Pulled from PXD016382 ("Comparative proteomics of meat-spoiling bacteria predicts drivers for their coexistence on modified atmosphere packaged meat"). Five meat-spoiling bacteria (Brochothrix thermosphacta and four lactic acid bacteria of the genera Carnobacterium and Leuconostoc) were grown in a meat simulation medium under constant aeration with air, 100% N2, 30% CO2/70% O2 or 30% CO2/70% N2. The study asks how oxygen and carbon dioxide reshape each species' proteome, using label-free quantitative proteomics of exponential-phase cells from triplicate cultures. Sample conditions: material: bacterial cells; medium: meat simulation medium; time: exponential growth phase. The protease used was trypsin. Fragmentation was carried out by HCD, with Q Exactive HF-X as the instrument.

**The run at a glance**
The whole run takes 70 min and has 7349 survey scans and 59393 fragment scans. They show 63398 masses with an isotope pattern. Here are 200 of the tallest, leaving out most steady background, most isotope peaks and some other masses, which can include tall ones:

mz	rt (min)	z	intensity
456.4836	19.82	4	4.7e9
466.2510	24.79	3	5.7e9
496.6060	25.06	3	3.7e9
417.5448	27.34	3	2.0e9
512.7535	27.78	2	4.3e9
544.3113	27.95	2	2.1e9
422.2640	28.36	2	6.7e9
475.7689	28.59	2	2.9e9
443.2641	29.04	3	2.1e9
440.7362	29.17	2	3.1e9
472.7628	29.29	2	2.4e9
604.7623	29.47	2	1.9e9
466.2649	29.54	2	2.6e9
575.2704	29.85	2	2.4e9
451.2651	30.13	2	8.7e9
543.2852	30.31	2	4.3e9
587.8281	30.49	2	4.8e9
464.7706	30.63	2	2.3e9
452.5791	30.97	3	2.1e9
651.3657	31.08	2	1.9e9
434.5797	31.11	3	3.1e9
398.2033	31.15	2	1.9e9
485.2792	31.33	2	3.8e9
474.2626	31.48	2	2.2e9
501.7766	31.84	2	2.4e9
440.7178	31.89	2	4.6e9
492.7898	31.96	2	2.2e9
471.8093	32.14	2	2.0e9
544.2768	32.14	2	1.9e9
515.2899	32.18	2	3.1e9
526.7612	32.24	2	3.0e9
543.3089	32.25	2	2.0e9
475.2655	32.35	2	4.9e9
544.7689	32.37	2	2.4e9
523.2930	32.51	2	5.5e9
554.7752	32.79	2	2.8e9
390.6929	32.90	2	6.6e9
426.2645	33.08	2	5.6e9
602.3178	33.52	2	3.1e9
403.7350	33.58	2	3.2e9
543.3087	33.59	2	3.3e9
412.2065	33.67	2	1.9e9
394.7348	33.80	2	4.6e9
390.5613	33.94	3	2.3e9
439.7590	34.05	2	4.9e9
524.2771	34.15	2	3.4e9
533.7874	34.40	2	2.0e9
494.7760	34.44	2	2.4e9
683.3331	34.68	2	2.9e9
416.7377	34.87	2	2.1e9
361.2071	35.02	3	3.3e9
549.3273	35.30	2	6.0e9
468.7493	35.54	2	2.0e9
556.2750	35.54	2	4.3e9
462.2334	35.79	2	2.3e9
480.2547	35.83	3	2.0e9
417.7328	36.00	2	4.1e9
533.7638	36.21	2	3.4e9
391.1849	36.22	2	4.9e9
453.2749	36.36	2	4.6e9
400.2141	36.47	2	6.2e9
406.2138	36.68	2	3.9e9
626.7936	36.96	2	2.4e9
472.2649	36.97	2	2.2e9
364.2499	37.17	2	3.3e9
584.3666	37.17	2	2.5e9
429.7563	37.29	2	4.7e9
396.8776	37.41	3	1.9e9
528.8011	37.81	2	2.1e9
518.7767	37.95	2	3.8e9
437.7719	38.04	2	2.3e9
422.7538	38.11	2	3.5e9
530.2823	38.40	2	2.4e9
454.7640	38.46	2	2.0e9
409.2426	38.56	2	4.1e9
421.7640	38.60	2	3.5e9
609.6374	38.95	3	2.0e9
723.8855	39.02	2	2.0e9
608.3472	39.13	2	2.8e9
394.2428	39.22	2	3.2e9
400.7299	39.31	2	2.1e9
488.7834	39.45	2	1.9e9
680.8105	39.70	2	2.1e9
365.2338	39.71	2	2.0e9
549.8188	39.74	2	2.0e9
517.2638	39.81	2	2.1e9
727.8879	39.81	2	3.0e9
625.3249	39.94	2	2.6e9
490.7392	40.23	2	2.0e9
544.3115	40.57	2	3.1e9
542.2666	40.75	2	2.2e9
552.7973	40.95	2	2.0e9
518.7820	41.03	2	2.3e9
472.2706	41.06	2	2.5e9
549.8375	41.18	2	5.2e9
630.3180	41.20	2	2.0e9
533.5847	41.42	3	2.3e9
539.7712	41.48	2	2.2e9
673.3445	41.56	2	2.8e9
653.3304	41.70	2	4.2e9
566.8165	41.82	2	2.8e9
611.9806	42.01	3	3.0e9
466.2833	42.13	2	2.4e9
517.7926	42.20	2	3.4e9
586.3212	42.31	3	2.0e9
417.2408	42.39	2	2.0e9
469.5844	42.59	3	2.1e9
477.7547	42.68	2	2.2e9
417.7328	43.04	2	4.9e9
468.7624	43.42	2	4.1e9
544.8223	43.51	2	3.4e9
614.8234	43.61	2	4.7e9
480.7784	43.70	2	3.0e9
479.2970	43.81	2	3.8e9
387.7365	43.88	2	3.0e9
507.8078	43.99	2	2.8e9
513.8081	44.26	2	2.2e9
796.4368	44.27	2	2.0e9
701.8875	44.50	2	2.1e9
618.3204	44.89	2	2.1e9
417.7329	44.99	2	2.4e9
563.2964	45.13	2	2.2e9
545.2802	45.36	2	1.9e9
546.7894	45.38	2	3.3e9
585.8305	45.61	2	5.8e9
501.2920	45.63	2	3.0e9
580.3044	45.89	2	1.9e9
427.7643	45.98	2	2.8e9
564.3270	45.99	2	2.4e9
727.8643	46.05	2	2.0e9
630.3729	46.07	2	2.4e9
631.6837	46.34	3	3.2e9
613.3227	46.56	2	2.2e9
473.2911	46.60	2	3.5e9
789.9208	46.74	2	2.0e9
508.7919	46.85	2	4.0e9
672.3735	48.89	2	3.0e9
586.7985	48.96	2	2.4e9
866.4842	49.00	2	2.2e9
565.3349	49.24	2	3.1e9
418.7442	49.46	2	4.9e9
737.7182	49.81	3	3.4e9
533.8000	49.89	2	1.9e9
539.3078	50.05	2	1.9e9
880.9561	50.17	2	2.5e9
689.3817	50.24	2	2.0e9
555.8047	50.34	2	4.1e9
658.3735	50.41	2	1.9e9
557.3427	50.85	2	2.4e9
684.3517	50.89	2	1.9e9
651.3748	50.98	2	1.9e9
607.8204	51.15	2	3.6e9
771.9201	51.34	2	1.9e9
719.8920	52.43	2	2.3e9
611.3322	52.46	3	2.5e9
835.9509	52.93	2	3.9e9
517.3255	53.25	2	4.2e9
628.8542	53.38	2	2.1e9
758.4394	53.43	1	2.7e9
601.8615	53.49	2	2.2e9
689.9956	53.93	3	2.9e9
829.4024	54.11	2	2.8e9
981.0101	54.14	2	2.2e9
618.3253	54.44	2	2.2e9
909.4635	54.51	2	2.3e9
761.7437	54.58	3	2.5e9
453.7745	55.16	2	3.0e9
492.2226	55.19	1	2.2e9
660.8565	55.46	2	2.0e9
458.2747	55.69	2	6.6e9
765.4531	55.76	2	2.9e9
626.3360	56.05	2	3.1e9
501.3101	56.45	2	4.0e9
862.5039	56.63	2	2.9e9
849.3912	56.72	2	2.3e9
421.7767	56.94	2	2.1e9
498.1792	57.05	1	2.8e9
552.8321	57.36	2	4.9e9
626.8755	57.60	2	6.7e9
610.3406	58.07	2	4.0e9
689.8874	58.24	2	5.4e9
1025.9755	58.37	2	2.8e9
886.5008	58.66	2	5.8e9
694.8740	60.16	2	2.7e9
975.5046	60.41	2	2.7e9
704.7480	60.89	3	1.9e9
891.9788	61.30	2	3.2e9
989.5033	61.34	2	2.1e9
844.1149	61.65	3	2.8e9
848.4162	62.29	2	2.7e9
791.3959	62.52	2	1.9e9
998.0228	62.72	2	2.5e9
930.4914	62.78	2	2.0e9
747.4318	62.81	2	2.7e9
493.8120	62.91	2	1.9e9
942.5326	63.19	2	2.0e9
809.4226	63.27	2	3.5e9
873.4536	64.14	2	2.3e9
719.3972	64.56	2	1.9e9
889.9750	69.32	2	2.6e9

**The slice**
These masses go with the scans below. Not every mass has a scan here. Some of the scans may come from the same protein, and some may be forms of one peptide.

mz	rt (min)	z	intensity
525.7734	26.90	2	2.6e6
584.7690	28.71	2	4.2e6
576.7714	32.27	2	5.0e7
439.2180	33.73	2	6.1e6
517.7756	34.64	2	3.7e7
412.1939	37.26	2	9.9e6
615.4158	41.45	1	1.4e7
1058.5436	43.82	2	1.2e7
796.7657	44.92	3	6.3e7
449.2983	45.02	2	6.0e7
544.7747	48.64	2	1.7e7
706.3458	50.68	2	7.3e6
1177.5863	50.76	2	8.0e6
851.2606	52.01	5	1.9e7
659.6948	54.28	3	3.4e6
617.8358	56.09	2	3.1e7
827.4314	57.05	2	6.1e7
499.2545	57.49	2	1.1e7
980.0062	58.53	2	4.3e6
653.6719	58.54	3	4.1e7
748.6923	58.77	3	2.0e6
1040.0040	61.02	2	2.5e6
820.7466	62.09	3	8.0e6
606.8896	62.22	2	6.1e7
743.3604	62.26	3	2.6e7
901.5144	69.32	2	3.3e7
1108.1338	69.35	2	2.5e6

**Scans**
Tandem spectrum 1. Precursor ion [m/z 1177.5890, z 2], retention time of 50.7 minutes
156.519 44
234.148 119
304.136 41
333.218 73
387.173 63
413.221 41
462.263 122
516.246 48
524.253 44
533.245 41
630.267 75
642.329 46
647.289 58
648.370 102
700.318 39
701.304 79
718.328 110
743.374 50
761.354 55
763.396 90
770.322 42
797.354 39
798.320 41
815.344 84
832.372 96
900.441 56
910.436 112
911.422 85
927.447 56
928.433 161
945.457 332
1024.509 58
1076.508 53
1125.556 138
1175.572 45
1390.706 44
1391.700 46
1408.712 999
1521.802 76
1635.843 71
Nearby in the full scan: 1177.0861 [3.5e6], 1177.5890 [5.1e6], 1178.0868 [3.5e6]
Best hit: AMTTQNANIPSVTNFDSVEVSK with an M+1 precursor
Confidence: 99%
Source protein: Dihydrolipoamide acetyltransferase component of pyruvate dehydrogenase complex (C122C_2000, A0A9Q3SX78)
Peak assignments: {"y13+": 1408.712, "b9+": 945.457, "b9-NH3+": 928.433, "y10+": 1125.556, "y4+": 462.263, "y2+": 234.148, "b7+": 718.328, "y6+": 648.370, "b8+": 832.372, "y7+": 763.396, "b8-NH3+": 815.344, "b7-NH3+": 701.304, "y14+": 1521.802, "b6-NH3+": 630.267, "y3+": 333.218, "y15+": 1635.843, "b4-H2O+": 387.173, "b6+": 647.289, "y9+": 1024.509, "b9-H2O+": 927.447, "y13-H2O+ 13C": 1391.700, "y13-H2O+": 1390.706, "b5+": 533.245, "internal NANI": 413.221, "b3+": 304.136, "b7-H2O+": 700.318}

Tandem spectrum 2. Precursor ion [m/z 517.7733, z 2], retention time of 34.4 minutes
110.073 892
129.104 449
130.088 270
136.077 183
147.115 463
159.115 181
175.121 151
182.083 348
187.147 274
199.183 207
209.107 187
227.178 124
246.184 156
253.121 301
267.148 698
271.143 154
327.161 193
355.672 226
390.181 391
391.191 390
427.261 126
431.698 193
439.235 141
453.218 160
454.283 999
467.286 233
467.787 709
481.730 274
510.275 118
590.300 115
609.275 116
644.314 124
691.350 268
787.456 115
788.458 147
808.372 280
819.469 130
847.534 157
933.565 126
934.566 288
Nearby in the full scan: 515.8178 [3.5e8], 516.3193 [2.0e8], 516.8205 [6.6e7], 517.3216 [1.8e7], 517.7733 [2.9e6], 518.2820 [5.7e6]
Best hit: LLAQMSSER
Confidence: 90%
Source protein: Metaphase chromosome protein 1 (C122C_1008, A0A9Q3SXT5)
Peak assignments: {"y7+": 808.372, "a2+": 199.183, "y1+": 175.121, "b2+": 227.178, "y5+": 609.275}

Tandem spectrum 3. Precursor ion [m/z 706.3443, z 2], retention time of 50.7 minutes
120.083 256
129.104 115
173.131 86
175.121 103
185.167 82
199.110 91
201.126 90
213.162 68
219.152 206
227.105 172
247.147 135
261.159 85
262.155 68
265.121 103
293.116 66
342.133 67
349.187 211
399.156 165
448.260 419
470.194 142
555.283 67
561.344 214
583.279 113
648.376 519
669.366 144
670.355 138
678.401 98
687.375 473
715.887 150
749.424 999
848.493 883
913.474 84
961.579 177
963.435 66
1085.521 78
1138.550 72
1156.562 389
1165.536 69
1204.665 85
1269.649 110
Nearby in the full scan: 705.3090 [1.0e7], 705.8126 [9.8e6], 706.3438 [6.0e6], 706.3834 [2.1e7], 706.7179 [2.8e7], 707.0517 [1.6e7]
Best hit: FVMAGAMEAEIDK
Confidence: 60%
Source protein: Transcriptional regulator MraZ (mraZ, A0ABM9UYZ5), if the peptide is right
Peak assignments: {"immonium F": 120.083, "a2+": 219.152, "b2+": 247.147, "y1-H2O+": 129.104, "y11+": 1165.536, "y9+": 963.435}

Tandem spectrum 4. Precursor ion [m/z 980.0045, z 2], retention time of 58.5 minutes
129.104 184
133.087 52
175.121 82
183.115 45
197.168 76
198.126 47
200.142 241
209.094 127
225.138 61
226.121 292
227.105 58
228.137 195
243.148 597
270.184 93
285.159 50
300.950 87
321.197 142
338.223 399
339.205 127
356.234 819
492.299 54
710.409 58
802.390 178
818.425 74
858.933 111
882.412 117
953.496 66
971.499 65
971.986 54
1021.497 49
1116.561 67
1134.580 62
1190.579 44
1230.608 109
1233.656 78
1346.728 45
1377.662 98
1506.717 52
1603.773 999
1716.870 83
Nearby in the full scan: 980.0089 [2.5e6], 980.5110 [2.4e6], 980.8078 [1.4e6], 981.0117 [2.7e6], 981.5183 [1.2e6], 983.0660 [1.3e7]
Best hit: NKLPEFNYNEFAGFLR
Confidence: 99%
Source protein: Metaphase chromosome protein 1 (C122C_1008, A0A9Q3SXT5)
Peak assignments: {"y13+": 1603.773, "b3+": 356.234, "b2+": 243.148, "b3-H2O+": 338.223, "b2-NH3+": 226.121, "y13++": 802.390, "b3-NH3+": 339.205, "internal PE-H2O": 209.094, "y14++": 858.933, "y10+": 1230.608, "y14+": 1716.870, "y1+": 175.121, "y9+": 1116.561, "y8+": 953.496, "prec-NH3++": 971.499, "b2-H2O+": 225.138, "internal PE": 227.105, "y6+": 710.409, "y4+": 492.299, "y12+": 1506.717}

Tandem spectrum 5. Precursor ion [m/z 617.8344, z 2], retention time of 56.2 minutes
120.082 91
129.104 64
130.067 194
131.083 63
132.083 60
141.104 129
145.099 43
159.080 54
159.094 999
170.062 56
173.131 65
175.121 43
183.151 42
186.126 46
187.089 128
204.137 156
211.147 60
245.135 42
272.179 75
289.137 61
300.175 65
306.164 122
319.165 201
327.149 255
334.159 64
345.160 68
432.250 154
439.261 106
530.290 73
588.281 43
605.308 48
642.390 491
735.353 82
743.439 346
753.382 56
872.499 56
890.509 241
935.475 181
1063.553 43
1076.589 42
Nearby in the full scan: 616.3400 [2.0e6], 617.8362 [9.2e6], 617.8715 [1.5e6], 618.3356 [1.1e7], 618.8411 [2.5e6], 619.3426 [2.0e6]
Best hit: GTWFTPIIN(deam)GK
Confidence: 99%
Source protein: Dihydrolipoamide acetyltransferase component of pyruvate dehydrogenase complex (C122C_2000, A0A9Q3SX78)
Peak assignments: {"immonium W": 159.094, "y6+": 642.390, "y7+": 743.439, "b3-H2O+": 327.149, "y8+": 890.509, "y3+": 319.165, "y2+": 204.137, "y4+": 432.250, "internal WF-CO": 306.164, "internal PIIN(deam)": 439.261, "immonium F": 120.082, "y9-NH3++": 530.290, "b3+": 345.160, "internal WF": 334.159, "y1-H2O+": 129.104, "a2+": 131.083, "internal PI": 211.147, "y8-H2O+": 872.499, "b2+": 159.080, "y2-H2O+": 186.126, "y9+": 1076.589, "internal PI-CO": 183.151}

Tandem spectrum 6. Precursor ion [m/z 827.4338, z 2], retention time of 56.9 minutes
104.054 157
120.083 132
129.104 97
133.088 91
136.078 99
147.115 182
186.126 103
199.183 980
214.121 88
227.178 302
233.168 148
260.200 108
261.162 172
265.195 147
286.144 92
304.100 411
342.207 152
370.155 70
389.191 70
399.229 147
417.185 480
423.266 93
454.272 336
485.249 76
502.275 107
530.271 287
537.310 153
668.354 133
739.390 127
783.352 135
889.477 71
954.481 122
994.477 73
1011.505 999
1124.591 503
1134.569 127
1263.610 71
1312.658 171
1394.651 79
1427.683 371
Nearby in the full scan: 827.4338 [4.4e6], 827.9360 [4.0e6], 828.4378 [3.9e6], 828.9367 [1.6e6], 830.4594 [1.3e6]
Best hit: LIDGMLGQSAMNYLK
Confidence: 99%
Source protein: Dihydrolipoamide acetyltransferase component of pyruvate dehydrogenase complex (C122C_2000, A0A9Q3SX78)
Peak assignments: {"y9+": 1011.505, "a2+": 199.183, "y10+": 1124.591, "internal IDGM": 417.185, "internal DGM": 304.100, "y13+": 1427.683, "b2+": 227.178, "b5+": 530.271, "y1+": 147.115, "y12+": 1312.658, "immonium M": 104.054, "y4+": 537.310, "b3+": 342.207, "b4+": 399.229, "y5+": 668.354, "y6+": 739.390, "y8+": 954.481, "y2+": 260.200, "a5+": 502.275, "immonium Y": 136.078, "y1-H2O+": 129.104, "y3+": 423.266, "internal IDG": 286.144, "b13+": 1394.651, "y9-NH3+": 994.477}

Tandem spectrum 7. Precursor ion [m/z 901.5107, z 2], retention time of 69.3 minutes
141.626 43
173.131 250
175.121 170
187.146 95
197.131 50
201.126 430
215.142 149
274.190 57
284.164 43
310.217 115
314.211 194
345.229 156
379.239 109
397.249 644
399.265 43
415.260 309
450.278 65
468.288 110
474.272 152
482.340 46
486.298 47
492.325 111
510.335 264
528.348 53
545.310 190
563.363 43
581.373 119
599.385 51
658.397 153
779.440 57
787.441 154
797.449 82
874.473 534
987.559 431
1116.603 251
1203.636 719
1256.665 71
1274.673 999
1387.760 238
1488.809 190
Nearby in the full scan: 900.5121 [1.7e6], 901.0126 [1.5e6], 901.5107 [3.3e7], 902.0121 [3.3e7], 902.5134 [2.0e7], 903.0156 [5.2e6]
Best hit: SILTIASEISELAEAVR
Confidence: 99%
Source protein: Dihydrolipoamide acetyltransferase component of pyruvate dehydrogenase complex (C122C_2000, A0A9Q3SX78)
Peak assignments: {"y12+": 1274.673, "y11+": 1203.636, "b4-H2O+": 397.249, "y8+": 874.473, "y9+": 987.559, "b2+": 201.126, "b4+": 415.260, "b5-H2O+": 510.335, "y10+": 1116.603, "a2+": 173.131, "y13+": 1387.760, "b3+": 314.211, "y14+": 1488.809, "y5+": 545.310, "y1+": 175.121, "y3+": 345.229, "y7+": 787.441, "y6+": 658.397, "y4+": 474.272, "internal LT": 215.142, "b6-H2O+": 581.373, "internal LT-CO": 187.146, "b8-H2O+": 797.449, "y12-H2O+": 1256.665, "y2+": 274.190, "b5+": 528.348, "b6+": 599.385, "internal LT-H2O": 197.131, "internal LTIA": 399.265}

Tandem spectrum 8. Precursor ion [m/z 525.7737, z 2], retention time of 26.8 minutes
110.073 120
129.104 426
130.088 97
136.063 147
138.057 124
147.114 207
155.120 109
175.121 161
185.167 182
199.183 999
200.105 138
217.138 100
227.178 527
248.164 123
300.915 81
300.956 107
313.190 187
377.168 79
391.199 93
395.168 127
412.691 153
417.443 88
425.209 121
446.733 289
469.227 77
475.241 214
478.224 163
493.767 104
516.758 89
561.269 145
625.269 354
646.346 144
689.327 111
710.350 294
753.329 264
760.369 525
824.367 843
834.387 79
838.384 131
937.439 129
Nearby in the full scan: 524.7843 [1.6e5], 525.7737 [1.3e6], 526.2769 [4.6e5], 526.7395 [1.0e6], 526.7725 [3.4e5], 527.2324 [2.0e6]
Compared with scan 2, this peptide measures about 16.00 Da heavier. The peaks in common include that scan's b2+ and y1+. Moved by the same mass: that scan's y5+ to 625.269, y7+ to 824.367.
Best hit: LLAQM(ox)SSER
Confidence: 99%
Source protein: Metaphase chromosome protein 1 (C122C_1008, A0A9Q3SXT5)
Peak assignments: {"a2+": 199.183, "y7+": 824.367, "b2+": 227.178, "y7-CH4SO+": 760.369, "y5+": 625.269, "y6+": 753.329, "internal LAQ": 313.190, "y1+": 175.121, "y7++": 412.691, "y5-CH4SO+": 561.269, "internal AQ": 200.105, "y6-CH4SO+": 689.327, "y3+": 391.199, "y6++": 377.168, "y8++": 469.227}

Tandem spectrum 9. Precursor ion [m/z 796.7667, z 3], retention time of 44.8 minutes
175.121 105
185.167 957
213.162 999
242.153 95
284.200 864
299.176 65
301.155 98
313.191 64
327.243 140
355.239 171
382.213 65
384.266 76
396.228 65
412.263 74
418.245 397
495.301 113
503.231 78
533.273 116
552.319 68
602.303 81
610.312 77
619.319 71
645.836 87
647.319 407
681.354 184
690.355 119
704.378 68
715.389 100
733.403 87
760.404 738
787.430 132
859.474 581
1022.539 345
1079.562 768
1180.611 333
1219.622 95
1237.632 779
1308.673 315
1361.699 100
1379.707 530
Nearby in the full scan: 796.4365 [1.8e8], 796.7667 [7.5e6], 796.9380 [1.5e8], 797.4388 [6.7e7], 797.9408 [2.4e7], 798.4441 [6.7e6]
Best hit: unassigned

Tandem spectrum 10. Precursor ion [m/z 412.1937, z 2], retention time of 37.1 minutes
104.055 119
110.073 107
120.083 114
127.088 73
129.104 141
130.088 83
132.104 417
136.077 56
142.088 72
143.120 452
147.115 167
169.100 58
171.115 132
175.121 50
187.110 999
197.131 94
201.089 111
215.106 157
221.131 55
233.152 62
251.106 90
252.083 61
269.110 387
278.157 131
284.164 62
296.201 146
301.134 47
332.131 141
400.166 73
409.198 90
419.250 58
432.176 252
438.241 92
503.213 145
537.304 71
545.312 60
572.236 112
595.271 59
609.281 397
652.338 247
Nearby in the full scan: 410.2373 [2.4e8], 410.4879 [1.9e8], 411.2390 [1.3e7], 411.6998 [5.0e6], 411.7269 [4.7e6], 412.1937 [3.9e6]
Best hit: DVAEMMK
Confidence: 98%
Source protein: Metaphase chromosome protein 1 (C122C_1008, A0A9Q3SXT5)
Peak assignments: {"a2+": 187.110, "y5+": 609.281, "y1+": 147.115, "b2+": 215.106, "y1-H2O+": 129.104, "internal AEM": 332.131, "y2+": 278.157, "immonium M": 104.055, "y3+": 409.198, "y1-NH3+": 130.088}

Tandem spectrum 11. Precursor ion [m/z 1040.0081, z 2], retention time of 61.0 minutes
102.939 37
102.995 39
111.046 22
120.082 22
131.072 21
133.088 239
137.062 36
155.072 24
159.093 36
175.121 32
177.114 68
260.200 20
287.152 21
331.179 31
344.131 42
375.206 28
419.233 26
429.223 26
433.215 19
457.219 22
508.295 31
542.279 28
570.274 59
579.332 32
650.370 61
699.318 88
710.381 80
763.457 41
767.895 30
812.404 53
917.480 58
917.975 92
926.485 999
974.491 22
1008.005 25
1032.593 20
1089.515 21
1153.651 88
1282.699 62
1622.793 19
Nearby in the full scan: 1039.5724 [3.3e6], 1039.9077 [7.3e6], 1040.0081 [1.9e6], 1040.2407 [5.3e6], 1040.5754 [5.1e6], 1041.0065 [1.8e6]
Best hit: MPDIGEGM(ox)AEGDITSWLIK
Confidence: 90%
Source protein: Dihydrolipoamide acetyltransferase component of pyruvate dehydrogenase complex (C122C_2000, A0A9Q3SX78)
Peak assignments: {"b3+": 344.131, "immonium W": 159.093, "a4+": 429.223, "prec-CH4SO++": 1008.005, "y18++": 974.491, "b4+": 457.219, "y2+": 260.200, "y9+": 1032.593, "y15+": 1622.793}

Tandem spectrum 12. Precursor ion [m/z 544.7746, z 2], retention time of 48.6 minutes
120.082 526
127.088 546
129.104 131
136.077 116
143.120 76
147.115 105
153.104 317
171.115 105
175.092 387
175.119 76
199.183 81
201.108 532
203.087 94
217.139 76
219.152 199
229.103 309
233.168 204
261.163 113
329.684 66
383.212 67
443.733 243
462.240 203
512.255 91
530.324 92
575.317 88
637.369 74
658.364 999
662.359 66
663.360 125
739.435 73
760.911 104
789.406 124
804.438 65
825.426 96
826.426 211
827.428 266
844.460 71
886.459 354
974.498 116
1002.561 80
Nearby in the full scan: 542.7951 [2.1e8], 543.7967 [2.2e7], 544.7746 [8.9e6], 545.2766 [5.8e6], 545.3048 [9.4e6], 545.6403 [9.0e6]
Best hit: AMPMPVWEK
Confidence: 99%
Source protein: Transcriptional regulator MraZ (mraZ, A0ABM9UYZ5)
Peak assignments: {"y5+": 658.364, "a2+": 175.092, "y7+": 886.459, "y7++": 443.733, "y3+": 462.240, "y1-H2O+": 129.104, "y6+": 789.406, "y1+": 147.115, "b2+": 203.087, "internal PVWE": 512.255, "internal PVW": 383.212, "y5++": 329.684}

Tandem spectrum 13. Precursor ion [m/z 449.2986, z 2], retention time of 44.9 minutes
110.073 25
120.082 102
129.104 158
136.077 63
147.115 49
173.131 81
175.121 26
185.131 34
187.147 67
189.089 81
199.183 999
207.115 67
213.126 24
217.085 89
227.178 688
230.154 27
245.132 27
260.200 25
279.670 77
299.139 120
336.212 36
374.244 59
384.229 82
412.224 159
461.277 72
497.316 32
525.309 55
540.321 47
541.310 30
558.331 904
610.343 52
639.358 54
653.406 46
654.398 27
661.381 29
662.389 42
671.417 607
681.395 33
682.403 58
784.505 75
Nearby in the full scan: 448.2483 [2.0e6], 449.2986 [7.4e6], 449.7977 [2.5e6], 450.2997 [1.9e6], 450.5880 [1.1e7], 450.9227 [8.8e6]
Best hit: IIIPSNLK
Confidence: 99%
Source protein: Transcriptional regulator MraZ (mraZ, A0ABM9UYZ5)
Peak assignments: {"a2+": 199.183, "y5+": 558.331, "b2+": 227.178, "y6+": 671.417, "internal IPSN": 412.224, "y1-H2O+": 129.104, "internal PSN": 299.139, "y5++": 279.670, "y7+": 784.505, "y4+": 461.277, "y3+": 374.244, "y1+": 147.115, "y5-H2O+": 540.321, "y6-H2O+": 653.406, "y6++": 336.212, "y5-NH3+": 541.310, "y2+": 260.200}

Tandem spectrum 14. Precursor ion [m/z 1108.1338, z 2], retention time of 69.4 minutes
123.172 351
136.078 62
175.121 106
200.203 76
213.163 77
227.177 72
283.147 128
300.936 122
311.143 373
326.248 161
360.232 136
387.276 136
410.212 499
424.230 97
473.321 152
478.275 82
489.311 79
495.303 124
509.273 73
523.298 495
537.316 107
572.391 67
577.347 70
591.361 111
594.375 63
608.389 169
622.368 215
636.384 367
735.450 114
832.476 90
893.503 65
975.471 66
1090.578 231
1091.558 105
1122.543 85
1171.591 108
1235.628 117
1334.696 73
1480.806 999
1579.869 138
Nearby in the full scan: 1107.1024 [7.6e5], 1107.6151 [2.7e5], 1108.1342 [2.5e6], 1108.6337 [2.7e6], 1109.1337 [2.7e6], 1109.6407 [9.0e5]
Best hit: YFVLLVPVLYDMQQFIVK
Confidence: 90%
Source protein: Metaphase chromosome protein 1 (C122C_1008, A0A9Q3SXT5)
Peak assignments: {"y12+": 1480.806, "b3+": 410.212, "b4+": 523.298, "b2+": 311.143, "b5+": 636.384, "a5+": 608.389, "internal VLL": 326.248, "internal FVLL": 473.321, "y13+": 1579.869, "internal FVL": 360.232, "a2+": 283.147, "a4+": 495.303, "b6+": 735.450, "y9+": 1171.591, "y4-NH3+": 489.311, "internal VL": 213.163, "internal LL": 227.177, "y7+": 893.503, "immonium Y": 136.078}

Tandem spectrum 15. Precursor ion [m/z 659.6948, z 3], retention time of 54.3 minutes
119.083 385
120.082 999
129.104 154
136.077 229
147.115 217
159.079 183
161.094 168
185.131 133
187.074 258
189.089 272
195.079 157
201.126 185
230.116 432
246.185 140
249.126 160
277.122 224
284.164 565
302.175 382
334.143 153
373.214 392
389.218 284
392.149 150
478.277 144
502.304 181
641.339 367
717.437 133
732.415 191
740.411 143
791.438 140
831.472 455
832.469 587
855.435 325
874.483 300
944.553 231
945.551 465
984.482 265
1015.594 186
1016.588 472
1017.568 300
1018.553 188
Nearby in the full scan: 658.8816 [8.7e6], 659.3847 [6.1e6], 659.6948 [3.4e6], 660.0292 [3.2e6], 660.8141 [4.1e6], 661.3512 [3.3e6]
Best hit: TQAANDGIHLTYLAYVVK
Confidence: 60%
Source protein: Dihydrolipoamide acetyltransferase component of pyruvate dehydrogenase complex (C122C_2000, A0A9Q3SX78), if the peptide is right
Peak assignments: {"b2+": 230.116, "y16++": 874.483, "immonium Y": 136.077, "y1+": 147.115, "y2+": 246.185}

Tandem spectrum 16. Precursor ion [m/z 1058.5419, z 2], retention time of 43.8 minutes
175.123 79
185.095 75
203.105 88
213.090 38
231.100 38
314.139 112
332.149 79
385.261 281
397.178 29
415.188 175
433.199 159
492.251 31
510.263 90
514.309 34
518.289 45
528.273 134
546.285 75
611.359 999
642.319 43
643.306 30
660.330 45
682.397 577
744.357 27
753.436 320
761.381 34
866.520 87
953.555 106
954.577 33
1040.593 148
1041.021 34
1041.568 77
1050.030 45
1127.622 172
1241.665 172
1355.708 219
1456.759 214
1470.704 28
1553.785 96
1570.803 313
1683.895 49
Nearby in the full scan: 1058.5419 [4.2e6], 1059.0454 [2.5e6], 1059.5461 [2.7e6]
Best hit: no peptide assigned

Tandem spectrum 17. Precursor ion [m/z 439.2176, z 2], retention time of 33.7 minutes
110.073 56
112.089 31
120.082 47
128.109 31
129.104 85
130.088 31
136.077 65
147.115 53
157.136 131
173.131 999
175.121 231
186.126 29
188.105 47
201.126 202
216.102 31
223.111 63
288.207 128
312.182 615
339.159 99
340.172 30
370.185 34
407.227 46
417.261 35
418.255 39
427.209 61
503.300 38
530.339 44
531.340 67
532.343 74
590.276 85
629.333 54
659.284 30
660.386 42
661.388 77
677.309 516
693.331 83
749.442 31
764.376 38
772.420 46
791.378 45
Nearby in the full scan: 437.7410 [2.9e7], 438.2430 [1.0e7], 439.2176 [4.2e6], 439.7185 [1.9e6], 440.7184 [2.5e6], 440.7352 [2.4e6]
Best hit: SLSYDHR
Confidence: 98%
Source protein: Dihydrolipoamide acetyltransferase component of pyruvate dehydrogenase complex (C122C_2000, A0A9Q3SX78)
Peak assignments: {"a2+": 173.131, "y2+": 312.182, "y5+": 677.309, "y1+": 175.121, "b2+": 201.126, "y5++": 339.159, "y4+": 590.276, "immonium Y": 136.077, "y3+": 427.209, "immonium H": 110.073, "immonium R-NH3": 112.089}

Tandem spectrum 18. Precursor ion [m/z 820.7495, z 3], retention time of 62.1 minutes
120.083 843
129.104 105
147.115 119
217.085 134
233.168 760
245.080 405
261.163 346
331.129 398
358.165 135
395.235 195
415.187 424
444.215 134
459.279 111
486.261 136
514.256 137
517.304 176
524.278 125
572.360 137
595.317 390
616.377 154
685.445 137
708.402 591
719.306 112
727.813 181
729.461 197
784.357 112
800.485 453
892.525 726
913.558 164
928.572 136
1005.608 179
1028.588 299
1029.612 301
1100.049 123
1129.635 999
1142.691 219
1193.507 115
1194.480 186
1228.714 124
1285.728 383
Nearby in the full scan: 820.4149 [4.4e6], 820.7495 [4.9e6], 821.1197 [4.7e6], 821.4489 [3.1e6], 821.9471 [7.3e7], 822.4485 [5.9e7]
Best hit: FLSENEKDDDFNLAIIAETFK with an M+1 precursor
Confidence: 90%
Source protein: Metaphase chromosome protein 1 (C122C_1008, A0A9Q3SXT5)
Peak assignments: {"immonium F": 120.083, "a2+": 233.168, "y8+": 892.525, "y6+": 708.402, "internal SEN": 331.129, "y5+": 595.317, "b2+": 261.163, "y3+": 395.235, "b12++": 727.813, "y9+": 1005.608, "internal SE": 217.085, "internal LSEN": 444.215, "y4+": 524.278, "y19++": 1100.049, "y1+": 147.115, "b10+": 1193.507, "b12-NH3++": 719.306, "b13++": 784.357, "y1-H2O+": 129.104}

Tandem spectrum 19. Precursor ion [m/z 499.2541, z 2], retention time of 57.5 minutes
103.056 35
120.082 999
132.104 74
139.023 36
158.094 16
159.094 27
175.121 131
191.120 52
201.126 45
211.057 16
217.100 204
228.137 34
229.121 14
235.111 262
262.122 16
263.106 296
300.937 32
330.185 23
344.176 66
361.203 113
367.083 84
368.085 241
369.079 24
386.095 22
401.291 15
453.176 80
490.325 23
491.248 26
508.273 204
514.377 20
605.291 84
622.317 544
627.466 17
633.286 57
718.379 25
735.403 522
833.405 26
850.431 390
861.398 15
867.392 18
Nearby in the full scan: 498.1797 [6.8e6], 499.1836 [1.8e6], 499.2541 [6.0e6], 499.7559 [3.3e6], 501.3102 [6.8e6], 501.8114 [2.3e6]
Best hit: FDINFWR
Confidence: 99%
Source protein: Metaphase chromosome protein 1 (C122C_1008, A0A9Q3SXT5)
Peak assignments: {"immonium F": 120.082, "y4+": 622.317, "y5+": 735.403, "y6+": 850.431, "b2+": 263.106, "a2+": 235.111, "y3+": 508.273, "y1+": 175.121, "y2+": 361.203, "y4-NH3+": 605.291, "y2-NH3+": 344.176, "internal DI-CO": 201.126, "internal IN": 228.137, "immonium W": 159.094, "y3-NH3+": 491.248, "y6-NH3+": 833.405, "y5-NH3+": 718.379, "internal NF": 262.122, "y1-NH3+": 158.094, "internal DI": 229.121}

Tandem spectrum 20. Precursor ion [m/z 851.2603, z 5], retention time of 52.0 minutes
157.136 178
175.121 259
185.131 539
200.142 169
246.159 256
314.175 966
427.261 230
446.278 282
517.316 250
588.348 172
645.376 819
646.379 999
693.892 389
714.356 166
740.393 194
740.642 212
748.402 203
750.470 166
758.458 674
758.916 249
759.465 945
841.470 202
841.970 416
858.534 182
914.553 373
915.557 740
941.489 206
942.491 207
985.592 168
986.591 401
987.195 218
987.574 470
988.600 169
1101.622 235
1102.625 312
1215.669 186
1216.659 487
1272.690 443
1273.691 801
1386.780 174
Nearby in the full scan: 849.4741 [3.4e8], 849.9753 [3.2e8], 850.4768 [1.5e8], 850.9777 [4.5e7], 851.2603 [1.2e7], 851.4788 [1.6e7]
Best hit: no peptide assigned

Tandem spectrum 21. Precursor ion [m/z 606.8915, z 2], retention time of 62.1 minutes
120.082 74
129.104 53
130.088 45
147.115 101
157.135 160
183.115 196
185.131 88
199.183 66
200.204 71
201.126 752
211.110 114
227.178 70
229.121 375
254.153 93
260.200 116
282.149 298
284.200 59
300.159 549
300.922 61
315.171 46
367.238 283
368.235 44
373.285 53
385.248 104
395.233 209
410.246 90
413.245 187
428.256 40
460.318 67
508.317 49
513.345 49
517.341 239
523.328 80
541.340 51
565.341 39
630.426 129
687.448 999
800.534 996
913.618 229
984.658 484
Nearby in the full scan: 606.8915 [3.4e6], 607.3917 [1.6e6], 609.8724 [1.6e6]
Best hit: EVAILGLGSILK
Confidence: 99%
Source protein: Dihydrolipoamide acetyltransferase component of pyruvate dehydrogenase complex (C122C_2000, A0A9Q3SX78)
Peak assignments: {"y7+": 687.448, "y8+": 800.534, "a2+": 201.126, "b3+": 300.159, "y10+": 984.658, "b2+": 229.121, "b3-H2O+": 282.149, "y5+": 517.341, "y9+": 913.618, "b4-H2O+": 395.233, "b4+": 413.245, "internal AI-CO": 157.135, "y6+": 630.426, "y2+": 260.200, "b2-H2O+": 211.110, "a4+": 385.248, "y1+": 147.115, "internal AI": 185.131, "internal IL": 227.178, "y4+": 460.318, "internal IL-CO": 199.183, "internal VAI": 284.200, "y1-H2O+": 129.104, "y3+": 373.285, "b5-H2O+": 508.317, "internal GLGS": 315.171, "y1-NH3+": 130.088, "b6-H2O+": 565.341}

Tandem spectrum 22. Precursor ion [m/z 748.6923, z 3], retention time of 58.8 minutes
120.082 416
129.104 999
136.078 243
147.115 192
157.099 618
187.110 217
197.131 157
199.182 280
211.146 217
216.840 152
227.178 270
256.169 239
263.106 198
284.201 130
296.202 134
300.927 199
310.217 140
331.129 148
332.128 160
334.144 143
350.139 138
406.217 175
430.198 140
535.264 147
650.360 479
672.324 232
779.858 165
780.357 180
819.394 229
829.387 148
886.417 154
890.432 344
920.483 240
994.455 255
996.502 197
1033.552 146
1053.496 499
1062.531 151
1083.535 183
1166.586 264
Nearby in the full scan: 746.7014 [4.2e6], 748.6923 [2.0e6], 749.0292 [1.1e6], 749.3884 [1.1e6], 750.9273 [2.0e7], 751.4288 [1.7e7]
Best hit: GVVSENVM(ox)NMLYAFHEGMAK with an M+1 precursor
Confidence: 60%
Competing matches: GVVSENVMNM(ox)LYAFHEGMAK with an M+1 precursor - 35%
Source protein: Metaphase chromosome protein 1 (C122C_1008, A0A9Q3SXT5)
Peak assignments (top candidate): {"a2+": 129.104, "b2+": 157.099, "y9+": 1053.496, "immonium F": 120.082, "y8+": 890.432, "y10+": 1166.586, "y17++": 994.455, "immonium Y": 136.078, "b3+": 256.169, "y6+": 672.324, "y7+": 819.394, "internal VS": 187.110, "y1+": 147.115, "y13++ 13C": 780.357, "y4+": 406.217, "y13++": 779.858, "y15++": 886.417, "internal SEN": 331.129, "y14++": 829.387, "y5+": 535.264, "internal VSEN": 430.198}

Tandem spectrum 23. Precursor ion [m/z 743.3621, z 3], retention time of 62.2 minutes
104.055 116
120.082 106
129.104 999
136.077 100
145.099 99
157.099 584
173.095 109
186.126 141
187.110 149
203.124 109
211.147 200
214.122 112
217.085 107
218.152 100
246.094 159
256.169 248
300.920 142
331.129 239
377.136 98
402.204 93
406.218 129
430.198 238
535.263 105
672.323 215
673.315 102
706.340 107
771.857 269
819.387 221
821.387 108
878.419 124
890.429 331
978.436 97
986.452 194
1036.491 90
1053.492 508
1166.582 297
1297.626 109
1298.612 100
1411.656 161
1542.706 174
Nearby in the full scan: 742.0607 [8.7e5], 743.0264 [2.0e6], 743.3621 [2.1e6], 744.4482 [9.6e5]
Best hit: GVVSENVMNMLYAFHEGMAK with an M+1 precursor
Confidence: 99%
Source protein: Metaphase chromosome protein 1 (C122C_1008, A0A9Q3SXT5)
Peak assignments: {"a2+": 129.104, "b2+": 157.099, "y9+": 1053.492, "y8+": 890.429, "y10+": 1166.582, "y13++": 771.857, "b3+": 256.169, "internal SEN": 331.129, "internal VSEN": 430.198, "y7+": 819.387, "y6+": 672.323, "y17++": 986.452, "y13+": 1542.706, "y12+": 1411.656, "internal MN": 246.094, "internal VS": 187.110, "internal NV-CO": 186.126, "y4+": 406.218, "y15++": 878.419, "immonium M": 104.055, "internal NV": 214.122, "y11+": 1297.626, "y14++": 821.387, "y12++": 706.340, "internal SE": 217.085, "immonium F": 120.082, "y5+": 535.263, "immonium Y": 136.077, "y2+": 218.152, "internal MNM": 377.136}

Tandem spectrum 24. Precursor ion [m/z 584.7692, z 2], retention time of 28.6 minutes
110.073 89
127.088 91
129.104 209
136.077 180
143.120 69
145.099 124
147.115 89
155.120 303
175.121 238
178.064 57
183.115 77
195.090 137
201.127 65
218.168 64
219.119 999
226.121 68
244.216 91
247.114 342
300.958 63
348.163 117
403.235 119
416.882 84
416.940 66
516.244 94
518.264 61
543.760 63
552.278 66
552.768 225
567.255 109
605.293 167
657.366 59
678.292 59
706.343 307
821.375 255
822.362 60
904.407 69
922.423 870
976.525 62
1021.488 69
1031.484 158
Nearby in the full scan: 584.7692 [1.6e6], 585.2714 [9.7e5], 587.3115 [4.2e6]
Best hit: M(ox)VTDTSDIDR
Confidence: 99%
Source protein: Metaphase chromosome protein 1 (C122C_1008, A0A9Q3SXT5)
Peak assignments: {"a2+": 219.119, "y8+": 922.423, "b2+": 247.114, "y6+": 706.343, "y7+": 821.375, "y1+": 175.121, "prec-CH4SO++": 552.768, "y5+": 605.293, "y3+": 403.235, "b3+": 348.163, "b2-CH4SO+": 183.115, "y8-H2O+": 904.407, "y9+": 1021.488, "internal VT": 201.127, "y4+": 518.264}

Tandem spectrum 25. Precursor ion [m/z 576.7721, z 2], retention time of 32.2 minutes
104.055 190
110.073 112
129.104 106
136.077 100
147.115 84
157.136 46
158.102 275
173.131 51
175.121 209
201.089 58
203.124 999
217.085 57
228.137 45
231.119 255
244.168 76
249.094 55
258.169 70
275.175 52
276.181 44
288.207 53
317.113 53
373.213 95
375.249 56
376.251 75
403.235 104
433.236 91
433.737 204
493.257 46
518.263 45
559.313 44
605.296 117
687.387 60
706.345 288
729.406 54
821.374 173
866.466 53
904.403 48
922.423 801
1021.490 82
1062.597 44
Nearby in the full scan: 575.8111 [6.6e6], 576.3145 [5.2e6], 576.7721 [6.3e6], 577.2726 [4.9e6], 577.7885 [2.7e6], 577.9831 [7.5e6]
Compared with scan 24, the neutral mass is about 15.99 Da lighter. Recurring here: scan 24's y1+, y3+, y4+, y5+, y6+, y7+, y8+ and y9+. Shifted by that mass: scan 24's b2+ to 231.119.
Best hit: MVTDTSDIDR
Confidence: 99%
Source protein: Metaphase chromosome protein 1 (C122C_1008, A0A9Q3SXT5)
Peak assignments: {"a2+": 203.124, "y8+": 922.423, "y6+": 706.345, "b2+": 231.119, "y1+": 175.121, "immonium M": 104.055, "y7+": 821.374, "y5+": 605.296, "y3+": 403.235, "y9+": 1021.490, "internal TD": 217.085, "y8-H2O+": 904.403, "y4+": 518.263}

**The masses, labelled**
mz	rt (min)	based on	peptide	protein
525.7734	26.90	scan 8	LLAQM(ox)SSER	Metaphase chromosome protein 1 (A0A9Q3SXT5)
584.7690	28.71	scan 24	M(ox)VTDTSDIDR	Metaphase chromosome protein 1 (A0A9Q3SXT5)
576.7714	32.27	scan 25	MVTDTSDIDR	Metaphase chromosome protein 1 (A0A9Q3SXT5)
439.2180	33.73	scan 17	SLSYDHR	Dihydrolipoamide acetyltransferase component of pyruvate dehydrogenase complex (A0A9Q3SX78)
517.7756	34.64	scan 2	LLAQMSSER	Metaphase chromosome protein 1 (A0A9Q3SXT5)
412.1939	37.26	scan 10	DVAEMMK	Metaphase chromosome protein 1 (A0A9Q3SXT5)
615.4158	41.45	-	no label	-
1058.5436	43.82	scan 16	no label	-
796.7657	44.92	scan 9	no label	-
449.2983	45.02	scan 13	IIIPSNLK	mraZ
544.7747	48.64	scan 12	AMPMPVWEK	mraZ
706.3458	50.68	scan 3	FVMAGAMEAEIDK (uncertain)	mraZ, if the peptide is right
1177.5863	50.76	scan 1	AMTTQNANIPSVTNFDSVEVSK with an M+1 precursor	Dihydrolipoamide acetyltransferase component of pyruvate dehydrogenase complex (A0A9Q3SX78)
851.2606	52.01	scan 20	no label	-
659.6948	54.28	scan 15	TQAANDGIHLTYLAYVVK (uncertain)	Dihydrolipoamide acetyltransferase component of pyruvate dehydrogenase complex (A0A9Q3SX78), if the peptide is right
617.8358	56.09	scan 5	GTWFTPIIN(deam)GK	Dihydrolipoamide acetyltransferase component of pyruvate dehydrogenase complex (A0A9Q3SX78)
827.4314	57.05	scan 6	LIDGMLGQSAMNYLK	Dihydrolipoamide acetyltransferase component of pyruvate dehydrogenase complex (A0A9Q3SX78)
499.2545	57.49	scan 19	FDINFWR	Metaphase chromosome protein 1 (A0A9Q3SXT5)
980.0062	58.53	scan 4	NKLPEFNYNEFAGFLR	Metaphase chromosome protein 1 (A0A9Q3SXT5)
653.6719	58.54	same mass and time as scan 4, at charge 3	NKLPEFNYNEFAGFLR	Metaphase chromosome protein 1 (A0A9Q3SXT5)
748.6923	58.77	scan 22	GVVSENVM(ox)NMLYAFHEGMAK with an M+1 precursor (site uncertain)	Metaphase chromosome protein 1 (A0A9Q3SXT5)
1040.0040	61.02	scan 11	MPDIGEGM(ox)AEGDITSWLIK	Dihydrolipoamide acetyltransferase component of pyruvate dehydrogenase complex (A0A9Q3SX78)
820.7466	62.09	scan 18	FLSENEKDDDFNLAIIAETFK with an M+1 precursor	Metaphase chromosome protein 1 (A0A9Q3SXT5)
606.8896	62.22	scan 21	EVAILGLGSILK	Dihydrolipoamide acetyltransferase component of pyruvate dehydrogenase complex (A0A9Q3SX78)
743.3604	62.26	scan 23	GVVSENVMNMLYAFHEGMAK with an M+1 precursor	Metaphase chromosome protein 1 (A0A9Q3SXT5)
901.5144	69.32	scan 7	SILTIASEISELAEAVR	Dihydrolipoamide acetyltransferase component of pyruvate dehydrogenase complex (A0A9Q3SX78)
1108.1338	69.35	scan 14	YFVLLVPVLYDMQQFIVK	Metaphase chromosome protein 1 (A0A9Q3SXT5)

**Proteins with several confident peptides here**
- Scans 1, 5, 6, 7, 11, 17 and 21: 7 peptides of Dihydrolipoamide acetyltransferase component of pyruvate dehydrogenase complex (C122C_2000, A0A9Q3SX78). These scans cover residues 7-25, 219-240, 320-336, 360-382 and 401-422 of its 435 residues. Scan 15 may belong here too.
- Scans 2, 4, 8, 10, 14, 18, 19, 22, 23, 24 and 25: 8 peptides of Metaphase chromosome protein 1 (C122C_1008, A0A9Q3SXT5). These scans cover residues 25-40, 106-123, 138-144, 162-168, 180-200, 247-266, 325-334 and 344-352 of its 357 residues.
- Scans 12 and 13: 2 peptides of Transcriptional regulator MraZ (mraZ, A0ABM9UYZ5). These scans cover residues 42-50 and 87-94 of its 143 residues. Scan 3 may belong here too.